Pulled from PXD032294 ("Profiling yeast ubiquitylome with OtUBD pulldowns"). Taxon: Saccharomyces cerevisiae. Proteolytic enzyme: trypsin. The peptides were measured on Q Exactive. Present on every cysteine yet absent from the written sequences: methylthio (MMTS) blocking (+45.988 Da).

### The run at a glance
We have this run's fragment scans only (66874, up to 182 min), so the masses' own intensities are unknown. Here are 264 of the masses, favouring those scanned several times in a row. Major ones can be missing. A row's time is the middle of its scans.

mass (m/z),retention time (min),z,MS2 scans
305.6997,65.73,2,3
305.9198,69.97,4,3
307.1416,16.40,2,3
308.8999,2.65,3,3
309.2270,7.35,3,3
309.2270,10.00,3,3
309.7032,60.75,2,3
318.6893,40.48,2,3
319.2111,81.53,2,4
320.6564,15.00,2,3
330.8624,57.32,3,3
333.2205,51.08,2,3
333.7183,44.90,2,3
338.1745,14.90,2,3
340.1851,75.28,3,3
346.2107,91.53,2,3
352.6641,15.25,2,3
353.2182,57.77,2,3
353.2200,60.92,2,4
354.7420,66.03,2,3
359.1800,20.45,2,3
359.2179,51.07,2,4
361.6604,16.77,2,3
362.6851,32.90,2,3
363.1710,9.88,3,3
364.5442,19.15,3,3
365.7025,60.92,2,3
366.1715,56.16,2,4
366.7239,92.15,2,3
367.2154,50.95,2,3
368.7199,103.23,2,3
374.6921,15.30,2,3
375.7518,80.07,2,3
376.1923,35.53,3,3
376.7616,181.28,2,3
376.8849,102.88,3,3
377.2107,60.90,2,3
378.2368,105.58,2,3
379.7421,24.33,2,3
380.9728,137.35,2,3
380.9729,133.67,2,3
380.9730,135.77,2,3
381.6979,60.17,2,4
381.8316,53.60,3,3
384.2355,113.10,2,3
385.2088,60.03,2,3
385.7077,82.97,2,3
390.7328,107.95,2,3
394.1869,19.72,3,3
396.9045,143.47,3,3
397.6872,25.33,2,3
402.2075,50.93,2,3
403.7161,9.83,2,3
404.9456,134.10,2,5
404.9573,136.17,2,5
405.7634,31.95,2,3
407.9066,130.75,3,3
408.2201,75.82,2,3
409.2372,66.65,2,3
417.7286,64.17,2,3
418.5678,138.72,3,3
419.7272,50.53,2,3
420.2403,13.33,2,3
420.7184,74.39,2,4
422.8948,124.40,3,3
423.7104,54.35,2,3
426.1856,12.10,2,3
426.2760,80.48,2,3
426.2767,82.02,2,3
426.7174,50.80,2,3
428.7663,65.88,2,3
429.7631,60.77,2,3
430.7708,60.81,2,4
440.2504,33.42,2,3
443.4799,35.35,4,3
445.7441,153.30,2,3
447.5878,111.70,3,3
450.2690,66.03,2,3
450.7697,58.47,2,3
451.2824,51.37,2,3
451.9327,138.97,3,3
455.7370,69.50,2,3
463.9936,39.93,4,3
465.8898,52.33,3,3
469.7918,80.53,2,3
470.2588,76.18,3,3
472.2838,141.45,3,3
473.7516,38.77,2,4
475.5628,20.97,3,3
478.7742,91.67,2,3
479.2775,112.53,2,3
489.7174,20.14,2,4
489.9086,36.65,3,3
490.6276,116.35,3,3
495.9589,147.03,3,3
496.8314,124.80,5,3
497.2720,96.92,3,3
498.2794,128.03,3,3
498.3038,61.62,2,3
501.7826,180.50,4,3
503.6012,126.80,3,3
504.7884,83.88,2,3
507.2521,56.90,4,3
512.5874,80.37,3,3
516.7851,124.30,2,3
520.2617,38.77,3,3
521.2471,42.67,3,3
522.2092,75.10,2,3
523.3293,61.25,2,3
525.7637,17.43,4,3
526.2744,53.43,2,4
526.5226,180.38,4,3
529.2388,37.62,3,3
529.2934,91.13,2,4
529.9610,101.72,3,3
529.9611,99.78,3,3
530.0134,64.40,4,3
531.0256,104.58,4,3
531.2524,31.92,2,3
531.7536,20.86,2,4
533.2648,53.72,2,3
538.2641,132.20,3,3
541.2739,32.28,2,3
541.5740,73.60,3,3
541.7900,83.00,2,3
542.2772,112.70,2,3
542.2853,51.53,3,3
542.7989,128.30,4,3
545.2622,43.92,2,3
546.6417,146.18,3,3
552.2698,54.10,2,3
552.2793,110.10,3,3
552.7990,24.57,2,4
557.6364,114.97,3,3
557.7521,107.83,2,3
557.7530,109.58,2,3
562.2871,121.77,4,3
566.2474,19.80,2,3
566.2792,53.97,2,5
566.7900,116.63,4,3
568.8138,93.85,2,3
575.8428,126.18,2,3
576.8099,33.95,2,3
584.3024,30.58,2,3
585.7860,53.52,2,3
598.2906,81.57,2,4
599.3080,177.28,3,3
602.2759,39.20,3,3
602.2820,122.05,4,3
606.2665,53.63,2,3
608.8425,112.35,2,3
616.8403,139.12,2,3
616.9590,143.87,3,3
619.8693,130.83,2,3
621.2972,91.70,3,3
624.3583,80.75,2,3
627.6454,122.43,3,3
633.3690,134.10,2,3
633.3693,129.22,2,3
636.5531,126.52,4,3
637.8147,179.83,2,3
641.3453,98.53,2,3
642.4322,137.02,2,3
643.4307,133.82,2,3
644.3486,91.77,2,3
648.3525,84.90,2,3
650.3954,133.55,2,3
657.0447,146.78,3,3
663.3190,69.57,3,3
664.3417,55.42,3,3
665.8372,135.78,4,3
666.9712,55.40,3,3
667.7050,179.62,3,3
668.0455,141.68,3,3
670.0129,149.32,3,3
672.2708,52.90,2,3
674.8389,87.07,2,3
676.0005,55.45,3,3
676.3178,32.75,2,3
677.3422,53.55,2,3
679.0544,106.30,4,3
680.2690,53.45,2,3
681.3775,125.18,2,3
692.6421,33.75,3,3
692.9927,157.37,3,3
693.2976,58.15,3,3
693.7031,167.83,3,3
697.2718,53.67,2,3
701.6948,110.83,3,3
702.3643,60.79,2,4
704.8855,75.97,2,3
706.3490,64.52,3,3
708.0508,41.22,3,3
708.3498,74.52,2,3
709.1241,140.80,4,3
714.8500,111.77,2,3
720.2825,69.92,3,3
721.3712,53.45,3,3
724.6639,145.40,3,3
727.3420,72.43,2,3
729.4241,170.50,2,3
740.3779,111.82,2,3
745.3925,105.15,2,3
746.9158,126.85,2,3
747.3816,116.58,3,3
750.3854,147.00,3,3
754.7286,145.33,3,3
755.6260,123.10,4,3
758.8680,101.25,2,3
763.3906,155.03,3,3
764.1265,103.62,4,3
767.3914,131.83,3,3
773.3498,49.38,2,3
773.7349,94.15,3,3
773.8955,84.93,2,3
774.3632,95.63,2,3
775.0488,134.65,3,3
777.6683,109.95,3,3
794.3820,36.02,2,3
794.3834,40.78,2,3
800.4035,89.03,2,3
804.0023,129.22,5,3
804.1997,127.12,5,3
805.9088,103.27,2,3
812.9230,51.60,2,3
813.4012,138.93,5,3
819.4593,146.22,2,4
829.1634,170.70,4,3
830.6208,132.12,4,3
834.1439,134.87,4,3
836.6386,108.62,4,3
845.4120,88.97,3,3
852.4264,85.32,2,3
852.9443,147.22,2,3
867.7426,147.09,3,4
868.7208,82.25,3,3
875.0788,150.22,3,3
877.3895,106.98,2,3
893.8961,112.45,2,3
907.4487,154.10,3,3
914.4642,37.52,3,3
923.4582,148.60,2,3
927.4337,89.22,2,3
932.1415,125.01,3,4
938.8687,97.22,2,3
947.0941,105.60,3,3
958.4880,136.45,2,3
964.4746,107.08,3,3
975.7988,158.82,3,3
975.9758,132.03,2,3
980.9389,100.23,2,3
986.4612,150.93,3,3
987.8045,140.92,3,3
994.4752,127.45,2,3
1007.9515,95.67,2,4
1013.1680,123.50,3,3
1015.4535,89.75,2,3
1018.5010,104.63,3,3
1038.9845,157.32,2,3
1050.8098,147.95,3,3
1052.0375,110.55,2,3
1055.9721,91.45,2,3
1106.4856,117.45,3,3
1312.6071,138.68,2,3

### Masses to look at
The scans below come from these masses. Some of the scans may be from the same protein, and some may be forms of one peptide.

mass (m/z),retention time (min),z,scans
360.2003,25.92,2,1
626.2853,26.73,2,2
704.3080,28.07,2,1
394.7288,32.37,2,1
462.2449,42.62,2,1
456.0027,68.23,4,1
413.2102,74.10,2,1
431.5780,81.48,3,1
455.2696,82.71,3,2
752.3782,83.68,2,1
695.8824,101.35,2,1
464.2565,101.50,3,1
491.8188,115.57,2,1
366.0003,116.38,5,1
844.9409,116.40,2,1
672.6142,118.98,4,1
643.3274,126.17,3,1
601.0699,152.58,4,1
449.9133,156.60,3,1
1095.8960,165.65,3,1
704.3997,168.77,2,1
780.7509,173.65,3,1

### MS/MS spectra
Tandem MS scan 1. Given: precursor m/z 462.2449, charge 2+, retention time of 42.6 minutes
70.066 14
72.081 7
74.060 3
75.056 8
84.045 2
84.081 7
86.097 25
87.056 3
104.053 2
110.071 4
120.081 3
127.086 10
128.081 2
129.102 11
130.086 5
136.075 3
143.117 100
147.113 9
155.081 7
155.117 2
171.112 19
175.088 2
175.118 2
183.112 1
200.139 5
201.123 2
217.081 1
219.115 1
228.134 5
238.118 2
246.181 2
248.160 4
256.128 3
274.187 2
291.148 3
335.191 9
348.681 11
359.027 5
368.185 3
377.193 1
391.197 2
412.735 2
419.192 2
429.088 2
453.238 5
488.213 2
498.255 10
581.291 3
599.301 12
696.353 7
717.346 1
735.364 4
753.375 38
Putative peptide: GIGPTYSTK
Confidence: 0.99
What each peak is:
mz,ion
147.113,y1
248.160,y2
335.191,y3
498.255,y4
599.301,y5
696.353,y6
348.681,y6^2
753.375,y7
377.193,y7^2
171.112,b2
228.134,b3
129.102,y1-H2O
130.086,y1-NH3
581.291,y5-H2O
291.148,y5-H2O^2
735.364,y7-H2O
368.185,y7-H2O^2
143.117,a2
200.139,a3
453.238,prec-H2O^2
127.086,int(GP-CO)
155.081,int(GP)
238.118,int(GPT-H2O)
256.128,int(GPT)
419.192,int(GPTY)
70.066,imm. P
74.060,imm. T
84.081,imm. K-NH3
86.097,imm. L/I
136.075,imm. Y

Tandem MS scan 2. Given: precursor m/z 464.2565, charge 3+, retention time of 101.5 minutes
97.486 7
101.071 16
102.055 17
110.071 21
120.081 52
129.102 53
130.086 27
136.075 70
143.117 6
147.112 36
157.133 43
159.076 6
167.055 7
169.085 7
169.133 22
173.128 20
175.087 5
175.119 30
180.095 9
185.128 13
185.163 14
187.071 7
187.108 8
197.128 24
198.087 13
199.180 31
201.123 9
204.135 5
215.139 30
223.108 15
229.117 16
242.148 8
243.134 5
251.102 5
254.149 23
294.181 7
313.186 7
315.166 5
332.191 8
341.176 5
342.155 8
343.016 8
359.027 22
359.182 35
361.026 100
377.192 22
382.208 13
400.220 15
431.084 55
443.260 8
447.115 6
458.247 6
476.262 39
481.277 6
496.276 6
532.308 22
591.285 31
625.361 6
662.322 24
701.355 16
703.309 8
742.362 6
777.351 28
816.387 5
Putative peptide: EIPVGISYSIQGK
Confidence: 0.99
What each peak is:
mz,ion
147.112,y1
204.135,y2
332.191,y3
532.308,y5
243.134,b2
496.276,b5
129.102,y1-H2O
130.086,y1-NH3
187.108,y2-NH3
315.166,y3-NH3
102.055,a1
215.139,a2
458.247,prec-H2O^3
254.149,int(PVG)
101.071,imm. Q
136.075,imm. Y

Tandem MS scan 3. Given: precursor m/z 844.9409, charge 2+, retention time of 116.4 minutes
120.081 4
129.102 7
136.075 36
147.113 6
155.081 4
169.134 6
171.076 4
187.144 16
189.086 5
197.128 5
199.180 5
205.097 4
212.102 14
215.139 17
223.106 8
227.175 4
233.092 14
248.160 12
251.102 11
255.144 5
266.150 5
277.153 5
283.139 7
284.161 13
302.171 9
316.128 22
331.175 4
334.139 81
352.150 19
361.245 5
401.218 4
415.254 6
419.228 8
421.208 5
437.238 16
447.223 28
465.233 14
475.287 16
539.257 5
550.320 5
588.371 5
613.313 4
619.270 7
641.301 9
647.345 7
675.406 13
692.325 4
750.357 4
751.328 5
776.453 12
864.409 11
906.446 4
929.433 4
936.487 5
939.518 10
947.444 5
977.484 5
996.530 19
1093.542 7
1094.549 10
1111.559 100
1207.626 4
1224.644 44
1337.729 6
Putative peptide: YSTLIN(+0.98)GYTSLNITK
Confidence: 0.99
What each peak is:
mz,ion
147.113,y1
248.160,y2
361.245,y3
475.287,y4
588.371,y5
675.406,y6
776.453,y7
939.518,y8
996.530,y9
1111.559,y10
1224.644,y11
1337.729,y12
251.102,b2
352.150,b3
465.233,b4
750.357,b7
129.102,y1-H2O
1093.542,y10-H2O
1094.549,y10-NH3
1207.626,y11-NH3
233.092,b2-H2O
334.139,b3-H2O
447.223,b4-H2O
223.106,a2
437.238,a4
171.076,int(ST-H2O)
187.144,int(TL-CO)
189.086,int(ST)
197.128,int(TL-H2O)
199.180,int(LI-CO)
215.139,int(TL)
227.175,int(LI)
284.161,int(STL-H2O)
302.171,int(STL)
415.254,int(STLI)
136.075,imm. Y

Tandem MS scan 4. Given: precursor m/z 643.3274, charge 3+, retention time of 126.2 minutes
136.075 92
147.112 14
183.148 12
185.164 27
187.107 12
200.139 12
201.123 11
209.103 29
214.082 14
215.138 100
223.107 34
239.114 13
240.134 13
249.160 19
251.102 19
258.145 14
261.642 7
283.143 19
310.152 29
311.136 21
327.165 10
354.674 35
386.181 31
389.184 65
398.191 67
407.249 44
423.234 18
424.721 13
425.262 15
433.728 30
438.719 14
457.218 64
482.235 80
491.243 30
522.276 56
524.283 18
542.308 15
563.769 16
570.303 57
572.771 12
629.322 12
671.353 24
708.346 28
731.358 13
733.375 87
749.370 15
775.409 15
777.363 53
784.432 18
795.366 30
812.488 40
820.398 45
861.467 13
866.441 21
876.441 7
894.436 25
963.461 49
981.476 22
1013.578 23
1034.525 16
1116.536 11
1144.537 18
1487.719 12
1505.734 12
Putative peptide: RLHN(+0.98)GESVSYLFTHAPV
Confidence: 0.99
What each peak is:
mz,ion
215.138,y2
423.234,y4
524.283,y5
671.353,y6
784.432,y7
1034.525,y9
407.249,b3
522.276,b4
261.642,b4^2
708.346,b6
354.674,b6^2
795.366,b7
398.191,b7^2
894.436,b8
981.476,b9
491.243,b9^2
1144.537,b10
572.771,b10^2
629.322,b11^2
1505.734,b13
777.363,b7-H2O
389.184,b7-H2O^2
876.441,b8-H2O
438.719,b8-H2O^2
963.461,b9-H2O
482.235,b9-H2O^2
563.769,b10-H2O^2
1487.719,b13-H2O
866.441,a8
1116.536,a10
187.107,int(SV)
209.103,int(HA)
223.107,int(SY-CO)
239.114,int(TH)
251.102,int(SY)
310.152,int(THA)
386.181,int(FTH)
457.218,int(FTHA)
136.075,imm. Y

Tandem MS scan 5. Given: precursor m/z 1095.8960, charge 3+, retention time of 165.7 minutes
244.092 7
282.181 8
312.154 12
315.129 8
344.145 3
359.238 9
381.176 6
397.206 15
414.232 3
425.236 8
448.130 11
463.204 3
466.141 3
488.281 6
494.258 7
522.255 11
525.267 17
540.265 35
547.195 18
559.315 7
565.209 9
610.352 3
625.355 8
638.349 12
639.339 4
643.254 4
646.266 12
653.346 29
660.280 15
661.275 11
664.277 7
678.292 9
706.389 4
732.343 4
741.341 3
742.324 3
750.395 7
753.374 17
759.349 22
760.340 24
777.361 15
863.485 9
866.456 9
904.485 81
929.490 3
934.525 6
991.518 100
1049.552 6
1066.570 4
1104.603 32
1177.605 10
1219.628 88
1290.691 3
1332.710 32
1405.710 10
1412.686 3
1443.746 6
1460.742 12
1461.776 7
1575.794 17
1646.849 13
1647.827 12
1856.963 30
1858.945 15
Putative peptide: IVCTNTVPVDLDLPIADQIDISPTFAEAIR
Confidence: 0.99
What each peak is:
mz,ion
359.238,y3
488.281,y4
559.315,y5
706.389,y6
904.485,y8
991.518,y9
1104.603,y10
1219.628,y11
1332.710,y12
1575.794,y14
1856.963,y17
463.204,b4
678.292,b6
777.361,b7
1443.746,y13-NH3
344.145,b3-H2O
660.280,b6-H2O
759.349,b7-H2O
760.340,b7-NH3
1412.686,b13-NH3
244.092,int(DQ)
282.181,int(PIA)
312.154,int(PVD)
315.129,int(ADQ)
397.206,int(PIAD)
425.236,int(PVDL)
466.141,int(CTNT)
525.267,int(PIADQ)
540.265,int(PVDLD)
638.349,int(PIADQI)
653.346,int(PVDLDL)

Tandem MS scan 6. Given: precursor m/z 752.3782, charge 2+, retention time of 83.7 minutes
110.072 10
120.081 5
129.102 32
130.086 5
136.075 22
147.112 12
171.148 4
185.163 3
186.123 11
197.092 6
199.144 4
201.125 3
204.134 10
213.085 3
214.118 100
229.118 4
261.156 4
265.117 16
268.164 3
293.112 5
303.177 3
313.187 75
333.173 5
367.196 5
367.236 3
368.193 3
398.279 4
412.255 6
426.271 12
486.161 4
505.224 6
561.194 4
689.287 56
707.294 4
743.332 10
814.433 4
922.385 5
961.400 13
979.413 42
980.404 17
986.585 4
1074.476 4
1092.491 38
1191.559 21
Putative peptide: VNVVLGSQW(+15.99)GDEGK
Confidence: 0.90
What each peak is:
mz,ion
147.112,y1
204.134,y2
333.173,y3
505.224,y5
707.294,y6
922.385,y8
979.413,y9
1092.491,y10
1191.559,y11
214.118,b2
313.187,b3
412.255,b4
129.102,y1-H2O
130.086,y1-NH3
689.287,y6-H2O
961.400,y9-H2O
1074.476,y10-H2O
197.092,b2-NH3
186.123,a2
171.148,int(VV-CO)
199.144,int(VV)
426.271,int(NVVL)

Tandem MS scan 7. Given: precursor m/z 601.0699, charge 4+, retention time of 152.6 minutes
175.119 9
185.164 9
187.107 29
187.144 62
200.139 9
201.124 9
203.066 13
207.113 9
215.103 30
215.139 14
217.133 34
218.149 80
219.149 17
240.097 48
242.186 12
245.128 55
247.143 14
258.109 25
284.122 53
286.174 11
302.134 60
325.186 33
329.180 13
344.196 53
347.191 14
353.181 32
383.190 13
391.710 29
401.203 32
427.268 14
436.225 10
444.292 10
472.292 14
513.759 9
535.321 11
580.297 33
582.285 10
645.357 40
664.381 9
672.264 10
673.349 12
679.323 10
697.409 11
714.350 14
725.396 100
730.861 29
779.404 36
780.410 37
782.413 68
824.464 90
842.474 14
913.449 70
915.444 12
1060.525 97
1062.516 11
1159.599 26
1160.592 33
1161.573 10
Putative peptide: EQLKPFVVDSVVFMHNAIEAK
Confidence: 0.99
What each peak is:
mz,ion
218.149,y2
347.191,y3
645.357,y6
782.413,y7
391.710,y7^2
913.449,y8
1060.525,y9
1159.599,y10
580.297,y10^2
673.349,y12^2
730.861,y13^2
258.109,b2
842.474,b7
200.139,y2-H2O
201.124,y2-NH3
329.180,y3-H2O
240.097,b2-H2O
353.181,b3-H2O
725.396,b6-H2O
824.464,b7-H2O
187.107,int(SV)
203.066,int(DS)
215.103,int(VD)
217.133,int(PF-CO)
219.149,int(FV-CO)
242.186,int(LK)
245.128,int(PF)
247.143,int(FV)
284.122,int(VDS-H2O)
286.174,int(SVV)
302.134,int(VDS)
344.196,int(PFV)
401.203,int(VVDS)
472.292,int(KPFV)

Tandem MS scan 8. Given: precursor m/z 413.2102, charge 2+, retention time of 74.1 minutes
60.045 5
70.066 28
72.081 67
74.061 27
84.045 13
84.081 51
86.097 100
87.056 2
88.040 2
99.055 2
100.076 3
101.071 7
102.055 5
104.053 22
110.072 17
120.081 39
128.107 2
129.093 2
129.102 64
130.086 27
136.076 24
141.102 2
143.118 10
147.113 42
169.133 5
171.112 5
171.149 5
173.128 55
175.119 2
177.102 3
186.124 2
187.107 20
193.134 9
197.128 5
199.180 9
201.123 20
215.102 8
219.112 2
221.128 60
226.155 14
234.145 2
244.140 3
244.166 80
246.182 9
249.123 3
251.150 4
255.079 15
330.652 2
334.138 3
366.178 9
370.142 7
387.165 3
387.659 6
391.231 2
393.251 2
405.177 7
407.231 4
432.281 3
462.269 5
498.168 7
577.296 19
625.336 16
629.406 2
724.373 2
Putative peptide: TFDAFPK
Confidence: 0.99
What each peak is:
mz,ion
147.113,y1
244.166,y2
391.231,y3
462.269,y4
577.296,y5
724.373,y6
249.123,b2
129.102,y1-H2O
130.086,y1-NH3
226.155,y2-H2O
74.061,a1
221.128,a2
334.138,int(FDA)
70.066,imm. P
84.081,imm. K-NH3
88.040,imm. D
120.081,imm. F

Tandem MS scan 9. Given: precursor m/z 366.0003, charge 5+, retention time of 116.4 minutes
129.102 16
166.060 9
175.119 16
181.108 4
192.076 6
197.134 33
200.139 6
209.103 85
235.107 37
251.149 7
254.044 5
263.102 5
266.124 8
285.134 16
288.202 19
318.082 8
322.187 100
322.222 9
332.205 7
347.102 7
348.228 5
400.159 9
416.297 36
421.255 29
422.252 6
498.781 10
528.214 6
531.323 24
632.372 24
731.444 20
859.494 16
Putative peptide: AHLVFDFHQVTDKLR
Confidence: 0.99
What each peak is:
mz,ion
175.119,y1
288.202,y2
416.297,y3
531.323,y4
632.372,y5
731.444,y6
859.494,y7
498.781,y8^2
209.103,b2
322.187,b3
421.255,b4
200.139,y3-NH3^2
181.108,a2
235.107,int(FD-CO)
251.149,int(HL)
263.102,int(FD)
266.124,int(HQ)
285.134,int(FH)
400.159,int(DFH)

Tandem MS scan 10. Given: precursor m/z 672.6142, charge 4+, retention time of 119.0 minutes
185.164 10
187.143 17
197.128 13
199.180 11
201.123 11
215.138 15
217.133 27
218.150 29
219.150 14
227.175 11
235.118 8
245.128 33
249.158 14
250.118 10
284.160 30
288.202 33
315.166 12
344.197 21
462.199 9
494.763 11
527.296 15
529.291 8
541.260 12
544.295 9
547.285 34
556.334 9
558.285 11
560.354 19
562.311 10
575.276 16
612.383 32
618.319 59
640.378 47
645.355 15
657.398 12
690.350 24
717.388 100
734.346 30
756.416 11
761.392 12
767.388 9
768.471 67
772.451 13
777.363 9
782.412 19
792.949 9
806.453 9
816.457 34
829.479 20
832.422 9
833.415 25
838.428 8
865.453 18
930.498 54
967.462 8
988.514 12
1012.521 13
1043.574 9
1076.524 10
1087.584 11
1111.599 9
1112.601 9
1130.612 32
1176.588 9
Putative peptide: LREQLKPFVVDSVVFM(+15.99)HNAIEAK selected as M+1
Confidence: 0.90
What each peak is:
mz,ion
218.150,y2
645.355,y6
782.412,y7
1076.524,y9
527.296,b4
640.378,b5
768.471,b6
556.334,b9^2
201.123,y2-NH3
865.453,y8-CH4SO
1012.521,y9-CH4SO
612.383,a5

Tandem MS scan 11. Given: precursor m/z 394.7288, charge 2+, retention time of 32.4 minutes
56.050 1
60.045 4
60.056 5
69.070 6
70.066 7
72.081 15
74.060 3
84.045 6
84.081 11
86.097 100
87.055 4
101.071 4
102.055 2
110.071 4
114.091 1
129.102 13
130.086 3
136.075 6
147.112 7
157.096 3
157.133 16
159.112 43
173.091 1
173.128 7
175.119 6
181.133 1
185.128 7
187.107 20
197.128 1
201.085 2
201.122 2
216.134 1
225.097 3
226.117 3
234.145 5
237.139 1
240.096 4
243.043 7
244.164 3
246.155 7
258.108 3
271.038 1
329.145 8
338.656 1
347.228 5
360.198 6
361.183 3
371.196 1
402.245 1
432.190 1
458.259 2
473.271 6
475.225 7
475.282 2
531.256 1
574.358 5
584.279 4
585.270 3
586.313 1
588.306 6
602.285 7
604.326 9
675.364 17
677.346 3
Putative peptide: IAEQISK
Confidence: 0.50
Alternatives: LAEQISK 0.50
These differ only by I and L, which have the same mass.
What each peak is (first sequence):
mz,ion
147.112,y1
234.145,y2
347.228,y3
475.282,y4
604.326,y5
675.364,y6
185.128,b2
129.102,y1-H2O
130.086,y1-NH3
216.134,y2-H2O
458.259,y4-NH3
586.313,y5-H2O
157.133,a2
329.145,int(AEQ)
60.045,imm. S
84.045,imm. E-H2O
84.081,imm. K-NH3
86.097,imm. L/I
101.071,imm. Q
102.055,imm. E

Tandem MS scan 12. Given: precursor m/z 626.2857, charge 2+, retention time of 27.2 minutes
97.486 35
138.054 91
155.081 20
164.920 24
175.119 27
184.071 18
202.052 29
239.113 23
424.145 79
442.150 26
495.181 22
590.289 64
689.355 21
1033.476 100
Putative peptide: AM(+15.99)DTQVQSAER
Confidence: 0.90
What each peak is:
mz,ion
175.119,y1
590.289,y5
689.355,y6
1033.476,y9
155.081,b2-CH4SO

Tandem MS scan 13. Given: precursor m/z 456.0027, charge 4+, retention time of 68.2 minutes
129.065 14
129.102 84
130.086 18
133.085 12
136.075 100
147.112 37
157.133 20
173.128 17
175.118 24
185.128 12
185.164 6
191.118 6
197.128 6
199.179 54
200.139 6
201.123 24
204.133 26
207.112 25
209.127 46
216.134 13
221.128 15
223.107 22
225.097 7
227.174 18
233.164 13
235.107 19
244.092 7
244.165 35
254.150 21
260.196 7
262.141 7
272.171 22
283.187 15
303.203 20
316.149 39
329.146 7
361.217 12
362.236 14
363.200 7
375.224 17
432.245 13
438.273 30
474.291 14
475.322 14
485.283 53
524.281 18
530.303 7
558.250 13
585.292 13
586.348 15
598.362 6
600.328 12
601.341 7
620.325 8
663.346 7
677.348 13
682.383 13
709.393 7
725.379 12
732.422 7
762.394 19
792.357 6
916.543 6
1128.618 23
Putative peptide: LLAGNSHPDLAEQISKK
Confidence: 0.99
What each peak is:
mz,ion
147.112,y1
362.236,y3
475.322,y4
732.422,y6
916.543,y8
1128.618,y10
762.394,y14^2
227.174,b2
129.102,y1-H2O
130.086,y1-NH3
586.348,y5-NH3
199.179,a2

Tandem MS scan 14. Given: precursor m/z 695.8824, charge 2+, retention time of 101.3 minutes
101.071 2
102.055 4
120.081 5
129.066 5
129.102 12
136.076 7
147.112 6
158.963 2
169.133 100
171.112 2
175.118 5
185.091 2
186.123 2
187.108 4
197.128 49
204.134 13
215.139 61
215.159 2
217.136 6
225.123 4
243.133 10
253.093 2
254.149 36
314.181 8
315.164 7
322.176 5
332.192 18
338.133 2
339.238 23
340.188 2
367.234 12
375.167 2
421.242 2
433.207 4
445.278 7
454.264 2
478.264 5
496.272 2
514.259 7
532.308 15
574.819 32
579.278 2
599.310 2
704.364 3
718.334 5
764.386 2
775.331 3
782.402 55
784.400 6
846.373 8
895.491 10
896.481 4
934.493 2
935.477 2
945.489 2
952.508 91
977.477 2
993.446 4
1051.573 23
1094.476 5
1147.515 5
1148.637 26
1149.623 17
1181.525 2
Same neutral mass as scan 2, at another charge and at about the same time. Shared peaks include scan 2's b2, b5, y1, y2, y3 and y5.
Putative peptide: EIPVGISYSIQGK
Confidence: 0.99
What each peak is:
mz,ion
147.112,y1
204.134,y2
332.192,y3
445.278,y4
532.308,y5
782.402,y7
895.491,y8
952.508,y9
1051.573,y10
1148.637,y11
574.819,y11^2
243.133,b2
340.188,b3
496.272,b5
129.102,y1-H2O
186.123,y2-H2O
187.108,y2-NH3
314.181,y3-H2O
315.164,y3-NH3
764.386,y7-H2O
934.493,y9-H2O
935.477,y9-NH3
225.123,b2-H2O
322.176,b3-H2O
421.242,b4-H2O
478.264,b5-H2O
102.055,a1
215.139,a2
169.133,int(PV-CO)
171.112,int(GI)
197.128,int(PV)
254.149,int(PVG)
338.133,int(SYS)
367.234,int(IPVG)
454.264,int(PVGIS)
101.071,imm. Q
136.076,imm. Y

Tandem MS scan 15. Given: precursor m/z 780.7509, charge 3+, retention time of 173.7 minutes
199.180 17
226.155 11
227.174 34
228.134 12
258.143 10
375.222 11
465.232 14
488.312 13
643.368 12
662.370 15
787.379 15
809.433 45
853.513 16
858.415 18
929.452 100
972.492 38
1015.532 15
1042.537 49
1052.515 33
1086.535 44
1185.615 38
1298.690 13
Putative peptide: (+42.01)-SASKEEIAALIVNYFSSIVEK
Confidence: 0.99
What each peak is:
mz,ion
375.222,y3
488.312,y4
662.370,y6
809.433,y7
972.492,y8
1086.535,y9
1185.615,y10
1298.690,y11
787.379,b7
858.415,b8
929.452,b9
465.232,b9^2
1042.537,b10
258.143,y2-H2O
199.180,int(LI-CO)
227.174,int(LI)

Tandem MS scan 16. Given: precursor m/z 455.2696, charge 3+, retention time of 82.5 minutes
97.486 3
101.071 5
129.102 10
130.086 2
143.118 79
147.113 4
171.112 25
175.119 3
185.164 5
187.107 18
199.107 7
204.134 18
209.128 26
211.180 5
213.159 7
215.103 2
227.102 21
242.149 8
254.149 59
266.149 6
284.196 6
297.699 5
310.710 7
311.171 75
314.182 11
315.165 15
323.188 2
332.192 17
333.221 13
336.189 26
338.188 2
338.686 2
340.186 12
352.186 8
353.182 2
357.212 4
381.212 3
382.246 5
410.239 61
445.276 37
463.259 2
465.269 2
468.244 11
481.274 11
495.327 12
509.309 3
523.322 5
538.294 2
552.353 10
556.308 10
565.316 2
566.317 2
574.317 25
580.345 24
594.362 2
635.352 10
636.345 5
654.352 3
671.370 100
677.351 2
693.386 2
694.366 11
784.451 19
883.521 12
Putative peptide: unassigned

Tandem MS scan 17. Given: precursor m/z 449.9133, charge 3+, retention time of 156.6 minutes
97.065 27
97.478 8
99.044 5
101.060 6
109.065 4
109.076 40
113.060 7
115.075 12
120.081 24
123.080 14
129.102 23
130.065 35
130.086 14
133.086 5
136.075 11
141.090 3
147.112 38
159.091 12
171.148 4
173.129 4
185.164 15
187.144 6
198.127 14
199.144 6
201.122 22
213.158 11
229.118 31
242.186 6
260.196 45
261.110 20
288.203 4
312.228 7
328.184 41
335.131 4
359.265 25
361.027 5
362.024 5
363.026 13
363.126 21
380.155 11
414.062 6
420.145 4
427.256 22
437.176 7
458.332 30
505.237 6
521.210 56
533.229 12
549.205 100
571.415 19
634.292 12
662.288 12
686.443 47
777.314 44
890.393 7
Putative peptide: RCGWLDLVVLK
Confidence: 0.99
What each peak is:
mz,ion
147.112,y1
260.196,y2
359.265,y3
458.332,y4
571.415,y5
686.443,y6
363.126,b3
549.205,b4
662.288,b5
777.314,b6
890.393,b7
129.102,y1-H2O
130.086,y1-NH3
242.186,y2-H2O
380.155,b6-H2O^2
335.131,a3
521.210,a4
634.292,a5
171.148,int(VV-CO)
185.164,int(LV-CO)
199.144,int(VV)
201.122,int(LD-CO)
213.158,int(LV)
229.118,int(LD)
312.228,int(LVV)
328.184,int(DLV)
427.256,int(DLVV)
159.091,imm. W

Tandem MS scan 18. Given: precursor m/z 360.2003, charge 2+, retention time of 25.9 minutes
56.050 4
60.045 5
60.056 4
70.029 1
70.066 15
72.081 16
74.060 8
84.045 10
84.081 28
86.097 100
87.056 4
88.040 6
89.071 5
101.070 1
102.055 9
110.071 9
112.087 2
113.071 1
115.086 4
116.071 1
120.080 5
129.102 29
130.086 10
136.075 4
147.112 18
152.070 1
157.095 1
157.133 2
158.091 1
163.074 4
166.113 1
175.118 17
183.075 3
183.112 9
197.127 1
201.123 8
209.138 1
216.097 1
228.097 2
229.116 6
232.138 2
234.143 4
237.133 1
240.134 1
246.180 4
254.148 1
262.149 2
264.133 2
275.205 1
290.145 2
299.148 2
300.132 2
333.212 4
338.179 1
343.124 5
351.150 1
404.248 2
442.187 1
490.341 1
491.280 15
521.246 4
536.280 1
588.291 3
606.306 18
Putative peptide: LDSASVK
Confidence: 0.99
What each peak is:
mz,ion
147.112,y1
246.180,y2
333.212,y3
404.248,y4
491.280,y5
606.306,y6
229.116,b2
129.102,y1-H2O
130.086,y1-NH3
588.291,y6-H2O
201.123,a2
60.045,imm. S
72.081,imm. V
84.081,imm. K-NH3
86.097,imm. L/I
88.040,imm. D

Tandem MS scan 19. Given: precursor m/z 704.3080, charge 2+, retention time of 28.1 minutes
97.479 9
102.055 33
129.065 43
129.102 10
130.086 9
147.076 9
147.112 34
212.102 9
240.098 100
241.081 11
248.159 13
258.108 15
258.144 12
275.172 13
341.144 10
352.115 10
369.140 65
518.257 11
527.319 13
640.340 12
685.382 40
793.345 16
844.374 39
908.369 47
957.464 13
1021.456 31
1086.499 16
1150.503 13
Putative peptide: EQELDM(+15.99)QNEQK
Confidence: 0.99
What each peak is:
mz,ion
147.112,y1
275.172,y2
518.257,y4
793.345,y6
908.369,y7
1021.456,y8
1150.503,y9
258.108,b2
129.102,y1-H2O
130.086,y1-NH3
258.144,y2-NH3
844.374,y7-CH4SO
957.464,y8-CH4SO
1086.499,y9-CH4SO
240.098,b2-H2O
241.081,b2-NH3
369.140,b3-H2O
102.055,a1

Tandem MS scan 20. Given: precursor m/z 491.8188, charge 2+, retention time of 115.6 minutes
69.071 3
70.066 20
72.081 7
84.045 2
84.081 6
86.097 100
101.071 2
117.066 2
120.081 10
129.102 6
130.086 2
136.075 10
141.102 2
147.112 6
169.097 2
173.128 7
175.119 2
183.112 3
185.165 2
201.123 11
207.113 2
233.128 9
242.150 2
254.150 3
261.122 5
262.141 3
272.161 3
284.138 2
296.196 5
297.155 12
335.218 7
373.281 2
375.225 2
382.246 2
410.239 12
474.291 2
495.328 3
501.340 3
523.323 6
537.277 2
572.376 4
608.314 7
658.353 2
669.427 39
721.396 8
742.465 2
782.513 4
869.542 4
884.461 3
Putative peptide: LSIPAQLLK
Confidence: 0.99
What each peak is:
mz,ion
147.112,y1
373.281,y3
501.340,y4
572.376,y5
669.427,y6
335.218,y6^2
782.513,y7
869.542,y8
201.123,b2
129.102,y1-H2O
130.086,y1-NH3
183.112,b2-H2O
296.196,b3-H2O
173.128,a2
141.102,int(PA-CO)
169.097,int(PA)
242.150,int(QL)
297.155,int(PAQ)
410.239,int(IPAQ)
523.323,int(PAQLL)
70.066,imm. P
84.045,imm. Q-NH3
84.081,imm. K-NH3
86.097,imm. L/I
101.071,imm. Q

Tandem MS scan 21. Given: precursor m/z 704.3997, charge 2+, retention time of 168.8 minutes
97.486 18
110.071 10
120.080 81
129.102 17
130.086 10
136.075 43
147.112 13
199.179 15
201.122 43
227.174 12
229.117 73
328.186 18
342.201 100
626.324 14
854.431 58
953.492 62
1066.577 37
Putative peptide: IDLLVDLFQGFK
Confidence: 0.99
What each peak is:
mz,ion
147.112,y1
626.324,y5
854.431,y7
953.492,y8
1066.577,y9
229.117,b2
342.201,b3
129.102,y1-H2O
130.086,y1-NH3
201.122,a2
199.179,int(LL-CO)
227.174,int(LL)
328.186,int(LVD)
120.080,imm. F

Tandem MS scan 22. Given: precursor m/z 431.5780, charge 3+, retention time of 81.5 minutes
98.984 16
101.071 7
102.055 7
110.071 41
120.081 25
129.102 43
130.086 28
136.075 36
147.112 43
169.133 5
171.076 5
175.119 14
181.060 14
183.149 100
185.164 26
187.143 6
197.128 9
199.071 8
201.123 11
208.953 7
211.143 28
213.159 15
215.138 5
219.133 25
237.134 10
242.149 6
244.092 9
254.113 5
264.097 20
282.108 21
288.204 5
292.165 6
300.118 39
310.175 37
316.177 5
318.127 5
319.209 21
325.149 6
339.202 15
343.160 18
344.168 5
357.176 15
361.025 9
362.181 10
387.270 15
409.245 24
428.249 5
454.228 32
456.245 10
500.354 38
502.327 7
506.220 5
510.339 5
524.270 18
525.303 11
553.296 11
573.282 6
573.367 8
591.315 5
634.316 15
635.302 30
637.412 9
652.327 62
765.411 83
Putative peptide: VHPDLTQEIIK
Confidence: 0.90
What each peak is:
mz,ion
147.112,y1
187.143,y3^2
502.327,y4
237.134,b2
129.102,y1-H2O
130.086,y1-NH3
316.177,b3-H2O
101.071,imm. Q
102.055,imm. E
110.071,imm. H

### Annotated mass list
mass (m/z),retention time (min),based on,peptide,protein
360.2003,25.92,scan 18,LDSASVK,UTP6
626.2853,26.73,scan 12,AM(+15.99)DTQVQSAER,VID22
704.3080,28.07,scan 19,EQELDM(+15.99)QNEQK,UTP6
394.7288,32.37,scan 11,IAEQISK (I or L uncertain),PRS4 (or a close relative)
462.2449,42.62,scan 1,GIGPTYSTK,ADE12
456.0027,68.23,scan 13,LLAGNSHPDLAEQISKK,PRS4
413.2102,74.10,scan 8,TFDAFPK,ERV41
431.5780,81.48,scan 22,VHPDLTQEIIK,VID22
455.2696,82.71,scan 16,not assigned,-
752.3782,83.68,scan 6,VNVVLGSQW(+15.99)GDEGK,ADE12
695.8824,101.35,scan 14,EIPVGISYSIQGK,ADE12
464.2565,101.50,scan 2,EIPVGISYSIQGK,ADE12
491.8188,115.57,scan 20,LSIPAQLLK,VID22
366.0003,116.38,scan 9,AHLVFDFHQVTDKLR,ADE12
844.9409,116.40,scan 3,YSTLIN(+0.98)GYTSLNITK,ADE12
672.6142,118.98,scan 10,LREQLKPFVVDSVVFM(+15.99)HNAIEAK selected as M+1,ADE12
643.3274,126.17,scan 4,RLHN(+0.98)GESVSYLFTHAPV,PRS4 (or a close relative)
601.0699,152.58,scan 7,EQLKPFVVDSVVFMHNAIEAK,ADE12
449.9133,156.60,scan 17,RCGWLDLVVLK,ADE12
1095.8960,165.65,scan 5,IVCTNTVPVDLDLPIADQIDISPTFAEAIR,PRS4
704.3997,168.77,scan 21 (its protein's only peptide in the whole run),IDLLVDLFQGFK,YDR222W (rests on one peptide)
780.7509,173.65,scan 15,(+42.01)-SASKEEIAALIVNYFSSIVEK,SGT2

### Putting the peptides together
- Scans 1, 2, 3, 6, 7, 9, 10, 14 and 17: 8 peptides of Adenylosuccinate synthetase (ADE12, P80210). These scans cover residues 2-15, 103-117, 137-145, 199-221, 312-337 and 346-358 of its 433 residues.
- Scans 4, 5, 11 and 13: 4 peptides of Ribose-phosphate pyrophosphokinase 4 (PRS4, P38063). These scans cover residues 16-32 and 280-326 of its 326 residues. 2 of the peptides could also come from a close relative.
- Scans 12, 20 and 22: 3 peptides of Vacuolar import and degradation protein 22 (VID22, Q05934). These scans cover residues 3-13, 328-336 and 863-873 of its 901 residues.
- Scans 18 and 19: 2 peptides of U3 small nucleolar RNA-associated protein 6 (UTP6, Q02354). These scans cover residues 210-220 and 398-404 of its 440 residues.